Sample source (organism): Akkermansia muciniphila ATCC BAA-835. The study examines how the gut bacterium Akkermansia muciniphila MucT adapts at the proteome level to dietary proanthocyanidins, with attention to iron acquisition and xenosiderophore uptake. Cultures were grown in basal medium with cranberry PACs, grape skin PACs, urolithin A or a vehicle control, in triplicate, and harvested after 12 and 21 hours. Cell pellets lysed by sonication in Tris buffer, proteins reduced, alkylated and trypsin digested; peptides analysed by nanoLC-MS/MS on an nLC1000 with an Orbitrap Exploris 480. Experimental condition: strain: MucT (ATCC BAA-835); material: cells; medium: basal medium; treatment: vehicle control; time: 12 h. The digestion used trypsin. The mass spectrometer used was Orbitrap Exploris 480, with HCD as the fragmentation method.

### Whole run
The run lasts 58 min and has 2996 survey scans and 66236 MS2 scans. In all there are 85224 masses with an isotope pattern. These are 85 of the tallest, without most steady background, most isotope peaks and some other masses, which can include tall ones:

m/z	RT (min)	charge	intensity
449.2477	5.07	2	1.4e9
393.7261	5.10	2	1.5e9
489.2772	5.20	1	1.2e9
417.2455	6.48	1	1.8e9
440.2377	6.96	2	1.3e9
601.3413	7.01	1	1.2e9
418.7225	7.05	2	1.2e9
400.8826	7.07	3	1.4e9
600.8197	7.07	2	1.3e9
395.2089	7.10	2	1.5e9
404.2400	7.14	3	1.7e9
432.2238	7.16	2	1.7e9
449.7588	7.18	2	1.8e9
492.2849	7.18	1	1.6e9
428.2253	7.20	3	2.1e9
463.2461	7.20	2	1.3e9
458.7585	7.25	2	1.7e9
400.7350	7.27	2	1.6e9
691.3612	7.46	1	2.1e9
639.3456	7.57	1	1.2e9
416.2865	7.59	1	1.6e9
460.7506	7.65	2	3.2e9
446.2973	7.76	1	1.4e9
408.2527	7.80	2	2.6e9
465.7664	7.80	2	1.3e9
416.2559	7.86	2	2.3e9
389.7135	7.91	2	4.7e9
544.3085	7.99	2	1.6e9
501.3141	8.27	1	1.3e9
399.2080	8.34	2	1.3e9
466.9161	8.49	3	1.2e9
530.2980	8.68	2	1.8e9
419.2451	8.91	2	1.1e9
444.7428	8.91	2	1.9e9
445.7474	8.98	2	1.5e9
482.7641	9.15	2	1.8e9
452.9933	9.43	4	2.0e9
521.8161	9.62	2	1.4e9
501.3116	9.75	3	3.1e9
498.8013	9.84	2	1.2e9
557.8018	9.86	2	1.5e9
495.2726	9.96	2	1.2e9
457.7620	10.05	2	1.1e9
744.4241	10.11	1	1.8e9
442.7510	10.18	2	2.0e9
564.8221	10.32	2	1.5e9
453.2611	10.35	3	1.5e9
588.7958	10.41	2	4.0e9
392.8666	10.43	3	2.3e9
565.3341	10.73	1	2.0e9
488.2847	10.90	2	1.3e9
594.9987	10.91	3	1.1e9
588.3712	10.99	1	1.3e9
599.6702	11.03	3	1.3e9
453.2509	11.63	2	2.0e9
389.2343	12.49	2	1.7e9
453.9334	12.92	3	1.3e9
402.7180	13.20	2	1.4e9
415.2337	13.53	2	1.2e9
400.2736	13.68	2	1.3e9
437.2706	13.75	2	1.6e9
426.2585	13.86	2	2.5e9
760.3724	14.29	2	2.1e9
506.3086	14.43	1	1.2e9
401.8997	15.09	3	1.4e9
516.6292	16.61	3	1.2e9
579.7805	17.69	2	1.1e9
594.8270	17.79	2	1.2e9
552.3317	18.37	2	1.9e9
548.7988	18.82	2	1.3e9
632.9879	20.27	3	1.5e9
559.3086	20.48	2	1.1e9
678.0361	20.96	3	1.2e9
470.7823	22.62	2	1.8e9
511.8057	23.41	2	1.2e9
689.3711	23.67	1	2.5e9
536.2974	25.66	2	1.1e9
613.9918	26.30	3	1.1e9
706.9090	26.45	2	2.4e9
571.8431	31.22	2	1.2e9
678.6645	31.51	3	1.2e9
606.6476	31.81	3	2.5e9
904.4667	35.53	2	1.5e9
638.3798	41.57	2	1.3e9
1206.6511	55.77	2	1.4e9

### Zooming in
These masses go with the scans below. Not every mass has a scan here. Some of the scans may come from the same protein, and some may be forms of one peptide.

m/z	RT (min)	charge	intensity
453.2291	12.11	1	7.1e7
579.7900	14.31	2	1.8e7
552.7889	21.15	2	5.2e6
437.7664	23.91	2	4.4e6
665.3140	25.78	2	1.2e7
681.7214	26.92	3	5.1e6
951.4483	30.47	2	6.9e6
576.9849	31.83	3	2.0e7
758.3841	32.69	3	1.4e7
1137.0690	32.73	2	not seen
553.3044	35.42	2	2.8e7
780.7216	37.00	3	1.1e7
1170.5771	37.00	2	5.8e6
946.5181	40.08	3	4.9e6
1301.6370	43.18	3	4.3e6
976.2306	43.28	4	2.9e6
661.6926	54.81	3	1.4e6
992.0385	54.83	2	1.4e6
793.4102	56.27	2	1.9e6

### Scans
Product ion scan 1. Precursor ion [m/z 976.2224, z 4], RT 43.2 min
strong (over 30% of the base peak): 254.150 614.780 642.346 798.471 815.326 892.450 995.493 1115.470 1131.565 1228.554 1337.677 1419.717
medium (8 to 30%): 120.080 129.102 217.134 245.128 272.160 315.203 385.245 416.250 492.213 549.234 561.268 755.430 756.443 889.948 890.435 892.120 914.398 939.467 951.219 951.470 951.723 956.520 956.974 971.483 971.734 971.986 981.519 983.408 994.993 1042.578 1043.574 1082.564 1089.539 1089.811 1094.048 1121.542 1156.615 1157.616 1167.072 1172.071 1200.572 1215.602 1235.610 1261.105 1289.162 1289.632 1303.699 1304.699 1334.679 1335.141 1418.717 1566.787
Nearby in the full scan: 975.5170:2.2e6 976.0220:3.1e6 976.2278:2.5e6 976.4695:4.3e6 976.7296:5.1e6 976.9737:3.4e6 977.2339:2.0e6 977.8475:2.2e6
ID: RQDNGEDVSNIPFSGVFSIYYESSKTPSYITVSSK (confidence 0.90)
From: Uncharacterized protein (Amuc_0826, B2UQC4)
Fragment matches: 981.519 y9 | 1082.564 y10 | 1094.048 y19²⁺ | 1172.071 y21²⁺ | 1215.602 y22²⁺ | 1289.162 y23²⁺ | 1337.677 y24²⁺ | 892.120 y24³⁺ | 815.326 b7 | 914.398 b8 | 1115.470 b10 | 1228.554 b11 | 614.780 b11²⁺ | 129.102 y1-H2O | 983.408 b9-H2O | 492.213 b9-H2O²⁺ | 549.234 b10-H2O²⁺ | 971.734 parent-H2O⁴⁺ | 971.986 parent-NH3⁴⁺ | 120.080 F immonium | 892.450 y24³⁺ 13C

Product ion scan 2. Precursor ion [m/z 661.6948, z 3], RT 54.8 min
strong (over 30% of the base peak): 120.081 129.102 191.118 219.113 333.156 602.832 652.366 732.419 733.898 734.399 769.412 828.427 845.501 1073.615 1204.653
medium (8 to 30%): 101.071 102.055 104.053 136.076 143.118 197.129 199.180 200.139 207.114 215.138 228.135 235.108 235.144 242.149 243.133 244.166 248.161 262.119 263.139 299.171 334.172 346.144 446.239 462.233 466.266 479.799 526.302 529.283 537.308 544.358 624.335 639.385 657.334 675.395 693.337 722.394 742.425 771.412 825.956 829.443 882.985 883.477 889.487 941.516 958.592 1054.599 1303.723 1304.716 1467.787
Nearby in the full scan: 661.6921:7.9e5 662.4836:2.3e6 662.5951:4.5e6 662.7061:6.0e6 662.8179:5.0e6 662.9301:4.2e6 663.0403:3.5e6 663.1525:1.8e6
ID: AFNLAYVMDLIGMKQLR (confidence 0.90)
From: Glutaminase (glsA, B2UL96)
Fragment matches: 544.358 y4 | 675.395 y5 | 732.419 y6 | 845.501 y7 | 958.592 y8 | 479.799 y8²⁺ | 1073.615 y9 | 537.308 y9²⁺ | 1204.653 y10 | 602.832 y10²⁺ | 1303.723 y11 | 652.366 y11²⁺ | 733.898 y12²⁺ | 769.412 y13²⁺ | 825.956 y14²⁺ | 882.985 y15²⁺ | 219.113 b2 | 333.156 b3 | 446.239 b4 | 191.118 a2 | 200.139 int NL-CO | 207.114 int AY-CO | 228.135 int NL | 235.108 int AY | 235.144 int YV-CO | 242.149 int QL | 262.119 int FN | 263.139 int YV | 299.171 int NLA | 346.144 int VMD | 462.233 int NLAY | 101.071 Q immonium | 104.053 M immonium | 120.081 F immonium | 136.076 Y immonium | 734.399 y12²⁺ 13C | 1304.716 y11 13C

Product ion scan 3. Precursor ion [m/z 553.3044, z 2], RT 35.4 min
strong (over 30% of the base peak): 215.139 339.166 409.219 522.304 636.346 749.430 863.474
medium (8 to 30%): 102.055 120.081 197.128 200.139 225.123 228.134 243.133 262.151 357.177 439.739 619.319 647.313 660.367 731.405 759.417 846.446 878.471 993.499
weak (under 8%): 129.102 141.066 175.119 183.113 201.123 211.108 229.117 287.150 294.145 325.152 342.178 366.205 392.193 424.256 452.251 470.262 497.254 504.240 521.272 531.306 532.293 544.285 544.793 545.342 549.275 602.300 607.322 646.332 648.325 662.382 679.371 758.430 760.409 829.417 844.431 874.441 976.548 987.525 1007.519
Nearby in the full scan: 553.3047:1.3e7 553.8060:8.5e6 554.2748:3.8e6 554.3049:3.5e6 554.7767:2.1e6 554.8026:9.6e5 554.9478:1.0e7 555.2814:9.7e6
ID: ELNLNLFRS (confidence 0.99)
From: Glutaminase (glsA, B2UL96)
Fragment matches: 262.151 y2 | 409.219 y3 | 522.304 y4 | 636.346 y5 | 749.430 y6 | 863.474 y7 | 976.548 y8 | 243.133 b2 | 357.177 b3 | 470.262 b4 | 392.193 y3-NH3 | 619.319 y5-NH3 | 846.446 y7-NH3 | 225.123 b2-H2O | 339.166 b3-H2O | 452.251 b4-H2O | 679.371 b6-H2O | 102.055 a1 | 215.139 a2 | 544.793 parent-NH3²⁺ | 200.139 int LN-CO | 228.134 int LN | 342.178 int NLN | 531.306 int NLFR | 120.081 F immonium

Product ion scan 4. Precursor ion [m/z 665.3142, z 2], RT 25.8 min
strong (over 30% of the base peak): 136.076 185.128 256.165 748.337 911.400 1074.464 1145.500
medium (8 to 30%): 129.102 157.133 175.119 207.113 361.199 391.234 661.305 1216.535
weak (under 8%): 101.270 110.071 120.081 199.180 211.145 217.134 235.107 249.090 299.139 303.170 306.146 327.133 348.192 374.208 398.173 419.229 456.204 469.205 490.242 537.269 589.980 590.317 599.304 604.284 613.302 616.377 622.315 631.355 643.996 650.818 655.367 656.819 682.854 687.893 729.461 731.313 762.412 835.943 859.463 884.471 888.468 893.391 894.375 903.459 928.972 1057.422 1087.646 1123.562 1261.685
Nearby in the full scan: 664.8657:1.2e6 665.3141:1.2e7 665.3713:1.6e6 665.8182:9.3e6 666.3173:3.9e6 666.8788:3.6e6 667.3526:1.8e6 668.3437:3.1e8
ID: LAAYYSGNEWR (confidence 0.99)
From: Uncharacterized protein (Amuc_0826, B2UQC4)
Fragment matches: 175.119 y1 | 361.199 y2 | 490.242 y3 | 604.284 y4 | 661.305 y5 | 748.337 y6 | 911.400 y7 | 456.204 y7²⁺ | 1074.464 y8 | 1145.500 y9 | 1216.535 y10 | 185.128 b2 | 256.165 b3 | 419.229 b4 | 731.313 y6-NH3 | 893.391 y7-H2O | 894.375 y7-NH3 | 157.133 a2 | 391.234 a4 | 207.113 int AY-CO | 235.107 int AY | 299.139 int YY-CO | 306.146 int AAY | 327.133 int YY | 398.173 int AYY | 469.205 int AAYY | 136.076 Y immonium

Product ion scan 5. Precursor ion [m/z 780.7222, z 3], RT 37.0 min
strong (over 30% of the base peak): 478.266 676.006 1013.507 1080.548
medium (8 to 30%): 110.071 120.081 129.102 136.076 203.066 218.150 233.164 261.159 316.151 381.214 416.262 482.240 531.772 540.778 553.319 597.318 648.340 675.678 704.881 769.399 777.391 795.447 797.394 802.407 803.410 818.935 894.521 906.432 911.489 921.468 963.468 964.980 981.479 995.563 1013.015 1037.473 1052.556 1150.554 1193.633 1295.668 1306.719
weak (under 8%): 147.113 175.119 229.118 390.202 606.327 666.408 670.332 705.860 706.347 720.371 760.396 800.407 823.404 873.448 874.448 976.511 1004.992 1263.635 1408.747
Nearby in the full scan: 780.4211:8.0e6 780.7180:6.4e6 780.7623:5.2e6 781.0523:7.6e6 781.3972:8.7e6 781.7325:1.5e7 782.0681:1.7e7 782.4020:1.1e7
ID: SDIPSNEQIRTALDNAYAYAK (confidence 0.90)
From: Glutaminase (glsA, B2UL96)
Fragment matches: 147.113 y1 | 218.150 y2 | 381.214 y3 | 800.407 y7 | 1013.015 y18²⁺ | 675.678 y18³⁺ | 203.066 b2 | 316.151 b3 | 129.102 y1-H2O | 670.332 y12-NH3²⁺ | 136.076 Y immonium
Probable second peptide in the scan: LFESEVVEIGDQTVEIHGIAR (3+), giving 175.119 y1 | 261.159 b2 | 390.202 b3 | 416.262 y4 | 553.319 y5 | 666.408 y6 | 795.447 y7 | 894.521 y8 | 995.563 y9 | 1295.668 y12

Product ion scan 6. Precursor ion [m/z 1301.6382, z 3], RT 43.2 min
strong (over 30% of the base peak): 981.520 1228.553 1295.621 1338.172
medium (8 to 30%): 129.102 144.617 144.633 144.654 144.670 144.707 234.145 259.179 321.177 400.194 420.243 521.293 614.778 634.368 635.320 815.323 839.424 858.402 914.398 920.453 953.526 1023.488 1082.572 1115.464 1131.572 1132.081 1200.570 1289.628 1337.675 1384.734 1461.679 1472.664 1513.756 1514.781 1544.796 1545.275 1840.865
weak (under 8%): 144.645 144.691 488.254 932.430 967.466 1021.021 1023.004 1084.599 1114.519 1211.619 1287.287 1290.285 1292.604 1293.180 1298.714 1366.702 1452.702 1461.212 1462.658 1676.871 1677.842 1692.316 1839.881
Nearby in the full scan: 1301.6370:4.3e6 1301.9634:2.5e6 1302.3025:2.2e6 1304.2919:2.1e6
ID: RQDNGEDVSNIPFSGVFSIYYESSKTPSYITVSSK via the M+1 peak (confidence 0.99)
From: Uncharacterized protein (Amuc_0826, B2UQC4)
Fragment matches: 234.145 y2 | 321.177 y3 | 420.243 y4 | 521.293 y5 | 634.368 y6 | 981.520 y9 | 1082.572 y10 | 1384.734 y13 | 1513.756 y14 | 1676.871 y15 | 1839.881 y16 | 920.453 y16²⁺ | 1337.675 y24²⁺ | 400.194 b3 | 815.323 b7 | 914.398 b8 | 1115.464 b10 | 1228.553 b11 | 614.778 b11²⁺ | 1472.664 b13 | 858.402 b16²⁺ | 129.102 y1-H2O | 1366.702 y13-H2O | 1023.004 b19-H2O²⁺ | 1023.488 b19-NH3²⁺ | 1295.621 parent-NH3³⁺ | 635.320 int PFSGVF | 1338.172 y24²⁺ 13C

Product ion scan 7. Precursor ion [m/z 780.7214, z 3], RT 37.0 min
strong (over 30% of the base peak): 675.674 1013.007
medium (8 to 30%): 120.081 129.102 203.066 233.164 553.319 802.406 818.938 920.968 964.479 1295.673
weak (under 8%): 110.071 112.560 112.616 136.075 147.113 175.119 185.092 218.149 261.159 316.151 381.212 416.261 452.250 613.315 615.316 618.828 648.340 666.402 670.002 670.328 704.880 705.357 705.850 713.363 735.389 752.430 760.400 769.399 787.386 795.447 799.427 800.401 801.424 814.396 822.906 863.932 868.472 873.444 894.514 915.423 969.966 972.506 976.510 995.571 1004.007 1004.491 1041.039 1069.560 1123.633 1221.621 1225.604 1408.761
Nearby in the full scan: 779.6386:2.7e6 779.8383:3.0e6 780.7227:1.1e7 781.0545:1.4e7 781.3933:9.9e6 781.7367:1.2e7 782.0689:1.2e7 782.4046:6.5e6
Same precursor as scan 5 and at about the same time. Recurring here: scan 5's b2, b3, y1, y2, y3, y7, y18²⁺ and y18³⁺.
ID: SDIPSNEQIRTALDNAYAYAK (confidence 0.99)
From: Glutaminase (glsA, B2UL96)
Fragment matches: 147.113 y1 | 218.149 y2 | 381.212 y3 | 452.250 y4 | 615.316 y5 | 800.401 y7 | 915.423 y8 | 735.389 y13²⁺ | 799.427 y14²⁺ | 863.932 y15²⁺ | 920.968 y16²⁺ | 964.479 y17²⁺ | 1013.007 y18²⁺ | 675.674 y18³⁺ | 1069.560 y19²⁺ | 203.066 b2 | 316.151 b3 | 713.363 b13²⁺ | 129.102 y1-H2O | 670.328 y12-NH3²⁺ | 1004.007 y18-H2O²⁺ | 1004.491 y18-NH3²⁺ | 185.092 int PS | 136.075 Y immonium
Probable second peptide in the scan: LFESEVVEIGDQTVEIHGIAR (3+), giving 175.119 y1 | 261.159 b2 | 416.261 y4 | 553.319 y5 | 666.402 y6 | 795.447 y7 | 894.514 y8 | 1295.673 y12 | 1408.761 y13

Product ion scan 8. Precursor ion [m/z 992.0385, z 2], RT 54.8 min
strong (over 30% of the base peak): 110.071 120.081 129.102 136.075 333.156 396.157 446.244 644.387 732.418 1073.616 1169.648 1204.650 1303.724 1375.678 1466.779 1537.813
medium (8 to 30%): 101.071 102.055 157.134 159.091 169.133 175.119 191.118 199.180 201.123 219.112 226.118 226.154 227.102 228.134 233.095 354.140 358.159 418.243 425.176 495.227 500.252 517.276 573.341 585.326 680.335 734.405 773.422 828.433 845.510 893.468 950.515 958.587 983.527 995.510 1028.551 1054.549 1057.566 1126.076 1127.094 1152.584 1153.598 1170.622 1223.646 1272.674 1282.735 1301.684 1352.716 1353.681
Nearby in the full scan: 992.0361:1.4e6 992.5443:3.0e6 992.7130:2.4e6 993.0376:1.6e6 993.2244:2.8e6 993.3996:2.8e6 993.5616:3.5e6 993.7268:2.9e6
The same neutral mass as scan 2, at another charge and at about the same time. The peaks in common include scan 2's b3, b4, y6, y7, y8, y9, y10 and y11.
ID: AFNLAYVMDLIGMKQLR (confidence 0.90)
From: Glutaminase (glsA, B2UL96)
Fragment matches: 175.119 y1 | 732.418 y6 | 845.510 y7 | 958.587 y8 | 1073.616 y9 | 1204.650 y10 | 1303.724 y11 | 1466.779 y12 | 1537.813 y13 | 219.112 b2 | 333.156 b3 | 446.244 b4 | 517.276 b5 | 680.335 b6 | 500.252 b5-NH3 | 191.118 a2 | 418.243 a4 | 983.527 parent-NH3²⁺ | 228.134 int NL | 101.071 Q immonium | 120.081 F immonium | 136.075 Y immonium

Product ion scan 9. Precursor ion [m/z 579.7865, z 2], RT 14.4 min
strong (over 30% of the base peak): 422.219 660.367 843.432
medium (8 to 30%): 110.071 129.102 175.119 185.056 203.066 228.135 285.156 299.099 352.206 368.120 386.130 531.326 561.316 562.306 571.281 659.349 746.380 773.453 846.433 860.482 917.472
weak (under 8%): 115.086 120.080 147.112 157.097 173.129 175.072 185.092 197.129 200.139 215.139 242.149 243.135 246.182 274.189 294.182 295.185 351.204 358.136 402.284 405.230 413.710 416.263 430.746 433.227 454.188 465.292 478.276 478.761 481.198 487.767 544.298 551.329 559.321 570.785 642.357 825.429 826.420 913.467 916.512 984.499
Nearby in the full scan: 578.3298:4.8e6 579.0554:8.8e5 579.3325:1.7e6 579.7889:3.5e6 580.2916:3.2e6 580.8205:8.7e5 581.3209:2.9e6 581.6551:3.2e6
Against scan 7, this peptide measures about 1181.58 Da lighter. Recurring here: scan 7's b2. Moved by the same mass, divided by the ion's charge: that scan's y18²⁺ to 422.219 (y7²⁺ here), y19²⁺ to 478.761 (y8²⁺ here).
ID: SDIPSNEQIR (confidence 0.90)
From: Glutaminase (glsA, B2UL96)
Fragment matches: 175.119 y1 | 416.263 y3 | 659.349 y5 | 746.380 y6 | 843.432 y7 | 422.219 y7²⁺ | 478.761 y8²⁺ | 203.066 b2 | 825.429 y7-H2O | 413.710 y7-NH3²⁺ | 185.056 b2-H2O | 175.072 a2 | 570.785 parent-H2O²⁺ | 571.281 parent-NH3²⁺ | 157.097 int PS-CO | 185.092 int PS | 242.149 int QI

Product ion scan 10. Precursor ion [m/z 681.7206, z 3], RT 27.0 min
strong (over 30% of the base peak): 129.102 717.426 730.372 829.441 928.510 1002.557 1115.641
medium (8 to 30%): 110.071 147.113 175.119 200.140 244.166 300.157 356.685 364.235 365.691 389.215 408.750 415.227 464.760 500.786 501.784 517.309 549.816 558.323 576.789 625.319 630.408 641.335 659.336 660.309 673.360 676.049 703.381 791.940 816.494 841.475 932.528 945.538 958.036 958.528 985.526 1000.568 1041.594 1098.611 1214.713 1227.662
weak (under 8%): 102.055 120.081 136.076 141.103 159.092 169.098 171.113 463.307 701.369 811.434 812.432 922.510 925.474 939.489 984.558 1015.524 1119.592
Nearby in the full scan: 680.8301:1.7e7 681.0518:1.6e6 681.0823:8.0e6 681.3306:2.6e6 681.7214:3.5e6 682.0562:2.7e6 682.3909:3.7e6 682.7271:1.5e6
ID: KAGSDVTAVVIGEVSLKNQK (confidence 0.99)
From: Uncharacterized protein (Amuc_0826, B2UQC4)
Fragment matches: 147.113 y1 | 389.215 y3 | 517.309 y4 | 717.426 y6 | 816.494 y7 | 408.750 y7²⁺ | 945.538 y8 | 1002.557 y9 | 501.784 y9²⁺ | 1115.641 y10 | 558.323 y10²⁺ | 1214.713 y11 | 922.510 y18²⁺ | 958.036 y19²⁺ | 200.140 b2 | 659.336 b7 | 730.372 b8 | 365.691 b8²⁺ | 829.441 b9 | 415.227 b9²⁺ | 928.510 b10 | 464.760 b10²⁺ | 1041.594 b11 | 1098.611 b12 | 549.816 b12²⁺ | 1227.662 b13 | 129.102 y1-H2O | 985.526 y9-NH3 | 841.475 y16-H2O²⁺ | 356.685 b8-H2O²⁺ | 811.434 b9-H2O | 676.049 parent-NH3³⁺ | 171.113 int AV | 300.157 int IGE | 102.055 E immonium | 812.432 b9-H2O 13C

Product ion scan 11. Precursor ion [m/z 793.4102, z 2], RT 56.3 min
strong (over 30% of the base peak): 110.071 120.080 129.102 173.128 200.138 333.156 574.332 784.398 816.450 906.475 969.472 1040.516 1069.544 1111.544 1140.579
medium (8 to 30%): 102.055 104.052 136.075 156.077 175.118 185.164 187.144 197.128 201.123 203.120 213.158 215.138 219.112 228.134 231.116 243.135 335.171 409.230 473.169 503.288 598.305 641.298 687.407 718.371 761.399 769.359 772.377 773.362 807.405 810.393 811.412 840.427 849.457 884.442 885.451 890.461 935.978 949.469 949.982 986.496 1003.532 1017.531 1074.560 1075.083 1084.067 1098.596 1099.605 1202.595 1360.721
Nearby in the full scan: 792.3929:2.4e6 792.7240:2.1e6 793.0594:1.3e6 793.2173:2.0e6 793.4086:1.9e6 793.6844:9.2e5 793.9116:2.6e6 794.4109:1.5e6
Against scan 8, the neutral mass is about 397.26 Da lighter. Shared peaks include scan 8's b2 and b3. Moved by the same mass: scan 8's y10 to 807.405 (y7 here), y11 to 906.475 (y8 here), y12 to 1069.544 (y9 here), y13 to 1140.579 (y10 here).
ID: AFNLAYVMDLIGMK (confidence 0.99)
From: Glutaminase (glsA, B2UL96)
Fragment matches: 335.171 y3 | 807.405 y7 | 906.475 y8 | 1069.544 y9 | 1140.579 y10 | 219.112 b2 | 333.156 b3 | 129.102 y1-H2O | 761.399 b7-H2O | 784.398 parent-H2O²⁺ | 104.052 M immonium | 120.080 F immonium | 136.075 Y immonium

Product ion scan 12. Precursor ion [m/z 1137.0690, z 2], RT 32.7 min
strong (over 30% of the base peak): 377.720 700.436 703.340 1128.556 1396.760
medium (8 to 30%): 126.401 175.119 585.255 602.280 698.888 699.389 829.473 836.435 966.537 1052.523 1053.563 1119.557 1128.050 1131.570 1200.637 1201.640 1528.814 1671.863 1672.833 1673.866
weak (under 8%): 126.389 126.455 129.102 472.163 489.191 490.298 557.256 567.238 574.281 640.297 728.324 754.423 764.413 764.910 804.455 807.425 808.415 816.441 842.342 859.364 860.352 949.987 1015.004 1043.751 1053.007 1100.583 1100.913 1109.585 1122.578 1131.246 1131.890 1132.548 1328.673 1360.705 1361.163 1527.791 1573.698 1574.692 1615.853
ID: GSTENIGSMPVFSHEPLTITR (confidence 0.99)
From: Uncharacterized protein (Amuc_0826, B2UQC4)
Fragment matches: 175.119 y1 | 490.298 y4 | 700.436 y6 | 829.473 y7 | 966.537 y8 | 1053.563 y9 | 1200.637 y10 | 1396.760 y12 | 698.888 y12²⁺ | 1527.791 y13 | 764.413 y13²⁺ | 1671.863 y15 | 836.435 y15²⁺ | 949.987 y17²⁺ | 489.191 b5 | 602.280 b6 | 1573.698 b15 | 472.163 b5-NH3 | 585.255 b6-NH3 | 728.324 b8-H2O | 859.364 b9-H2O | 860.352 b9-NH3 | 574.281 a6 | 1128.050 parent-H2O²⁺ | 1128.556 parent-NH3²⁺ | 699.389 y12²⁺ 13C | 764.910 y13²⁺ 13C | 1201.640 y10 13C | 1574.692 b15 13C

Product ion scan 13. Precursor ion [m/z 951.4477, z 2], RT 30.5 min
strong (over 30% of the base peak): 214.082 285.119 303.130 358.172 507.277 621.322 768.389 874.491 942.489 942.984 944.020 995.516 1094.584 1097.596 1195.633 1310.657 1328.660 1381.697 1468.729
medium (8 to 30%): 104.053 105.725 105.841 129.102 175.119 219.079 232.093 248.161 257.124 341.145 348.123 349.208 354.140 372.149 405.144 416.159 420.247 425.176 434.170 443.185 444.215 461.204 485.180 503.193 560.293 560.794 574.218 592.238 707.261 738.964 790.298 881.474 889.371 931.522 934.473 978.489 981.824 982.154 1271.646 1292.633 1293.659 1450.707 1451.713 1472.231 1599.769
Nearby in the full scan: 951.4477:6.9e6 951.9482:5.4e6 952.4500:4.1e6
ID: SGSAMSADTVNIFNSATTK (confidence 0.99)
From: Uncharacterized protein (Amuc_0826, B2UQC4)
Fragment matches: 248.161 y2 | 349.208 y3 | 420.247 y4 | 507.277 y5 | 621.322 y6 | 768.389 y7 | 881.474 y8 | 995.516 y9 | 1094.584 y10 | 1195.633 y11 | 1310.657 y12 | 1381.697 y13 | 1468.729 y14 | 1599.769 y15 | 232.093 b3 | 303.130 b4 | 434.170 b5 | 592.238 b7 | 707.261 b8 | 129.102 y1-H2O | 978.489 y9-NH3 | 1450.707 y14-H2O | 1451.713 y14-NH3 | 214.082 b3-H2O | 285.119 b4-H2O | 416.159 b5-H2O | 503.193 b6-H2O | 790.298 b9-H2O | 889.371 b10-H2O | 219.079 int MS | 405.144 int MSAD | 104.053 M immonium

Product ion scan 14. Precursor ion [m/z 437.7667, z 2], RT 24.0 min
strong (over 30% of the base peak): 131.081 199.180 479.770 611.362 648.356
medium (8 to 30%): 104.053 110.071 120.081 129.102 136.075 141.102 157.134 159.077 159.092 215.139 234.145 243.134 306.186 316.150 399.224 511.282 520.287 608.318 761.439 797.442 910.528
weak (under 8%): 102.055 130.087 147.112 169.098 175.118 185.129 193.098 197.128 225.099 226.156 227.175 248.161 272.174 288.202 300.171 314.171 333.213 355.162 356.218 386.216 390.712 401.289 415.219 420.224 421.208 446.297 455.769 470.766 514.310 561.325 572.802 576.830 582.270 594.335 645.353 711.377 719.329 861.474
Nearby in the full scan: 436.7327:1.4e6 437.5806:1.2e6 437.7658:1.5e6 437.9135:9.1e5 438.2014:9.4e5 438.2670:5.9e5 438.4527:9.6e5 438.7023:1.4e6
ID: LLSDLVSK (confidence 0.99)
From: Uncharacterized protein (Amuc_0826, B2UQC4)
Fragment matches: 147.112 y1 | 234.145 y2 | 333.213 y3 | 446.297 y4 | 561.325 y5 | 648.356 y6 | 761.439 y7 | 227.175 b2 | 129.102 y1-H2O | 130.087 y1-NH3 | 215.139 y4-NH3²⁺ | 199.180 a2 | 316.150 int LSD | 415.219 int SDLV

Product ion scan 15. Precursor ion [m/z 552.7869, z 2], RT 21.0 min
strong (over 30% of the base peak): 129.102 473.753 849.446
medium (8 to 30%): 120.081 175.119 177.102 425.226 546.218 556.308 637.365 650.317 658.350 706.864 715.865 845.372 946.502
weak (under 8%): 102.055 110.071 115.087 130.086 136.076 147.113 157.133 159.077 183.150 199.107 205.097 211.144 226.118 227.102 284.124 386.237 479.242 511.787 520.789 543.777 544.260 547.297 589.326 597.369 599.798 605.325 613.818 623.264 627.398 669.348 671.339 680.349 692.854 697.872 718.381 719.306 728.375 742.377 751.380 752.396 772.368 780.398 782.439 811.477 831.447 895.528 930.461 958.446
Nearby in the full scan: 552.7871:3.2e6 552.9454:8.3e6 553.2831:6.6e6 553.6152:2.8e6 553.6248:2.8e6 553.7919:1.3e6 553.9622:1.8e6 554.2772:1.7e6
ID: GTPPDSYVLR (confidence 0.99)
From: Uncharacterized protein (Amuc_0826, B2UQC4)
Fragment matches: 175.119 y1 | 637.365 y5 | 752.396 y6 | 849.446 y7 | 425.226 y7²⁺ | 946.502 y8 | 473.753 y8²⁺ | 159.077 b2 | 930.461 b9 | 831.447 y7-H2O | 543.777 parent-H2O²⁺ | 136.076 Y immonium

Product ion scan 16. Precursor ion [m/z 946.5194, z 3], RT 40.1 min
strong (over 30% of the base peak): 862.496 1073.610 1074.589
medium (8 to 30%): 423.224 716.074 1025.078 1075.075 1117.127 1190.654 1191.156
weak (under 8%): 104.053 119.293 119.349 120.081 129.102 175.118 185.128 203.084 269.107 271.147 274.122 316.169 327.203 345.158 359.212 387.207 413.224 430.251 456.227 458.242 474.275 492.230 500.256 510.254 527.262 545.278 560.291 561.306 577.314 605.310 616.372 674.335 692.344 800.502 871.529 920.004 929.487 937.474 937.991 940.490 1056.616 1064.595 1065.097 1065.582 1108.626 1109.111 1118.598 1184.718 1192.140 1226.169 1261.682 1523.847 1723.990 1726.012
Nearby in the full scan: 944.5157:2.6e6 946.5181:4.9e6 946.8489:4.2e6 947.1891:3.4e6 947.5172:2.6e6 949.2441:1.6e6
ID: LAMAAFSPPLDPAGNTVKGQAALQSIIR (confidence 0.99)
From: Glutaminase (glsA, B2UL96)
Fragment matches: 175.118 y1 | 616.372 y5 | 800.502 y7 | 871.529 y8 | 1056.616 y10 | 1184.718 y11 | 1723.990 y17 | 862.496 y17²⁺ | 920.004 y18²⁺ | 1025.078 y20²⁺ | 1073.610 y21²⁺ | 1117.127 y22²⁺ | 1190.654 y23²⁺ | 1226.169 y24²⁺ | 1261.682 y25²⁺ | 185.128 b2 | 316.169 b3 | 387.207 b4 | 458.242 b5 | 605.310 b6 | 692.344 b7 | 1064.595 y21-H2O²⁺ | 1065.097 y21-NH3²⁺ | 1108.626 y22-NH3²⁺ | 674.335 b7-H2O | 359.212 a4 | 430.251 a5 | 577.314 a6 | 203.084 int AM | 274.122 int AMA | 345.158 int AMAA | 423.224 int PPLD | 104.053 M immonium | 120.081 F immonium | 1191.156 y23²⁺ 13C

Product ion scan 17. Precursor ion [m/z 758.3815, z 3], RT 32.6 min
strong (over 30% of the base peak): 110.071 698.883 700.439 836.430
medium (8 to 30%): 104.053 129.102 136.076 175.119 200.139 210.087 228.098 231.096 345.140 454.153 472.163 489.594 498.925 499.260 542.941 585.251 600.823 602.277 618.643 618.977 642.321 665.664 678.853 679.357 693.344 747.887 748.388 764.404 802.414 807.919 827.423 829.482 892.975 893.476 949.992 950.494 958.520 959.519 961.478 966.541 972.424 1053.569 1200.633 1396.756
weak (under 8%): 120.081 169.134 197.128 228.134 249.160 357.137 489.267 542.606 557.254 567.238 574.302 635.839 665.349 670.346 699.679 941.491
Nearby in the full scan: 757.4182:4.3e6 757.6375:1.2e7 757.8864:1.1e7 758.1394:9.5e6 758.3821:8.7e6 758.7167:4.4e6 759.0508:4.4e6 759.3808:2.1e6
The same neutral mass as scan 12, at another charge and at about the same time. Recurring here: that scan's y8, y9, y10, y12, y12²⁺, y13²⁺, y15²⁺ and y17²⁺.
ID: GSTENIGSMPVFSHEPLTITR (confidence 0.99)
From: Uncharacterized protein (Amuc_0826, B2UQC4)
Fragment matches: 175.119 y1 | 700.439 y6 | 829.482 y7 | 966.541 y8 | 1053.569 y9 | 1200.633 y10 | 600.823 y10²⁺ | 1396.756 y12 | 698.883 y12²⁺ | 764.404 y13²⁺ | 807.919 y14²⁺ | 836.430 y15²⁺ | 892.975 y16²⁺ | 949.992 y17²⁺ | 602.277 b6 | 827.423 y15-H2O²⁺ | 228.098 b3-H2O | 357.137 b4-H2O | 472.163 b5-NH3 | 585.251 b6-NH3 | 169.134 int PV-CO | 197.128 int PV | 200.139 int NI-CO | 228.134 int NI | 231.096 int TE | 345.140 int TEN | 104.053 M immonium | 110.071 H immonium | 120.081 F immonium | 893.476 y16²⁺ 13C | 950.494 y17²⁺ 13C

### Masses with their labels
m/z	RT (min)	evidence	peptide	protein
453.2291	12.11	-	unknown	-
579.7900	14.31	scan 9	SDIPSNEQIR	glsA
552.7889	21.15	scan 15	GTPPDSYVLR	Uncharacterized protein (B2UQC4)
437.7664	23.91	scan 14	LLSDLVSK	Uncharacterized protein (B2UQC4)
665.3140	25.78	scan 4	LAAYYSGNEWR	Uncharacterized protein (B2UQC4)
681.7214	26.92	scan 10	KAGSDVTAVVIGEVSLKNQK	Uncharacterized protein (B2UQC4)
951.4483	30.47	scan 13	SGSAMSADTVNIFNSATTK	Uncharacterized protein (B2UQC4)
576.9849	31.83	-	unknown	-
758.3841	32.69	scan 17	GSTENIGSMPVFSHEPLTITR	Uncharacterized protein (B2UQC4)
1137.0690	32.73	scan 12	GSTENIGSMPVFSHEPLTITR	Uncharacterized protein (B2UQC4)
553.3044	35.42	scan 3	ELNLNLFRS	glsA
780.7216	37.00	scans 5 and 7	SDIPSNEQIRTALDNAYAYAK	glsA
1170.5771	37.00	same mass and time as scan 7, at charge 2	SDIPSNEQIRTALDNAYAYAK	glsA
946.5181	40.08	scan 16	LAMAAFSPPLDPAGNTVKGQAALQSIIR	glsA
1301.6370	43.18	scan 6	RQDNGEDVSNIPFSGVFSIYYESSKTPSYITVSSK via the M+1 peak	Uncharacterized protein (B2UQC4)
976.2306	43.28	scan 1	RQDNGEDVSNIPFSGVFSIYYESSKTPSYITVSSK	Uncharacterized protein (B2UQC4)
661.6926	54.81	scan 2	AFNLAYVMDLIGMKQLR	glsA
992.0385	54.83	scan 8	AFNLAYVMDLIGMKQLR	glsA
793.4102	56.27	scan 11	AFNLAYVMDLIGMK	glsA

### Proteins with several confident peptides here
- Scans 1, 4, 6, 10, 12, 13, 14, 15 and 17: 7 peptides of Uncharacterized protein (Amuc_0826, B2UQC4). These scans cover residues 134-151, 170-199, 202-242 and 297-331 of its 336 residues.
- Scans 2, 3, 5, 7, 8, 9, 11 and 16: 6 peptides of Glutaminase (glsA, B2UL96). These scans cover residues 2-22, 73-89 and 277-313 of its 313 residues.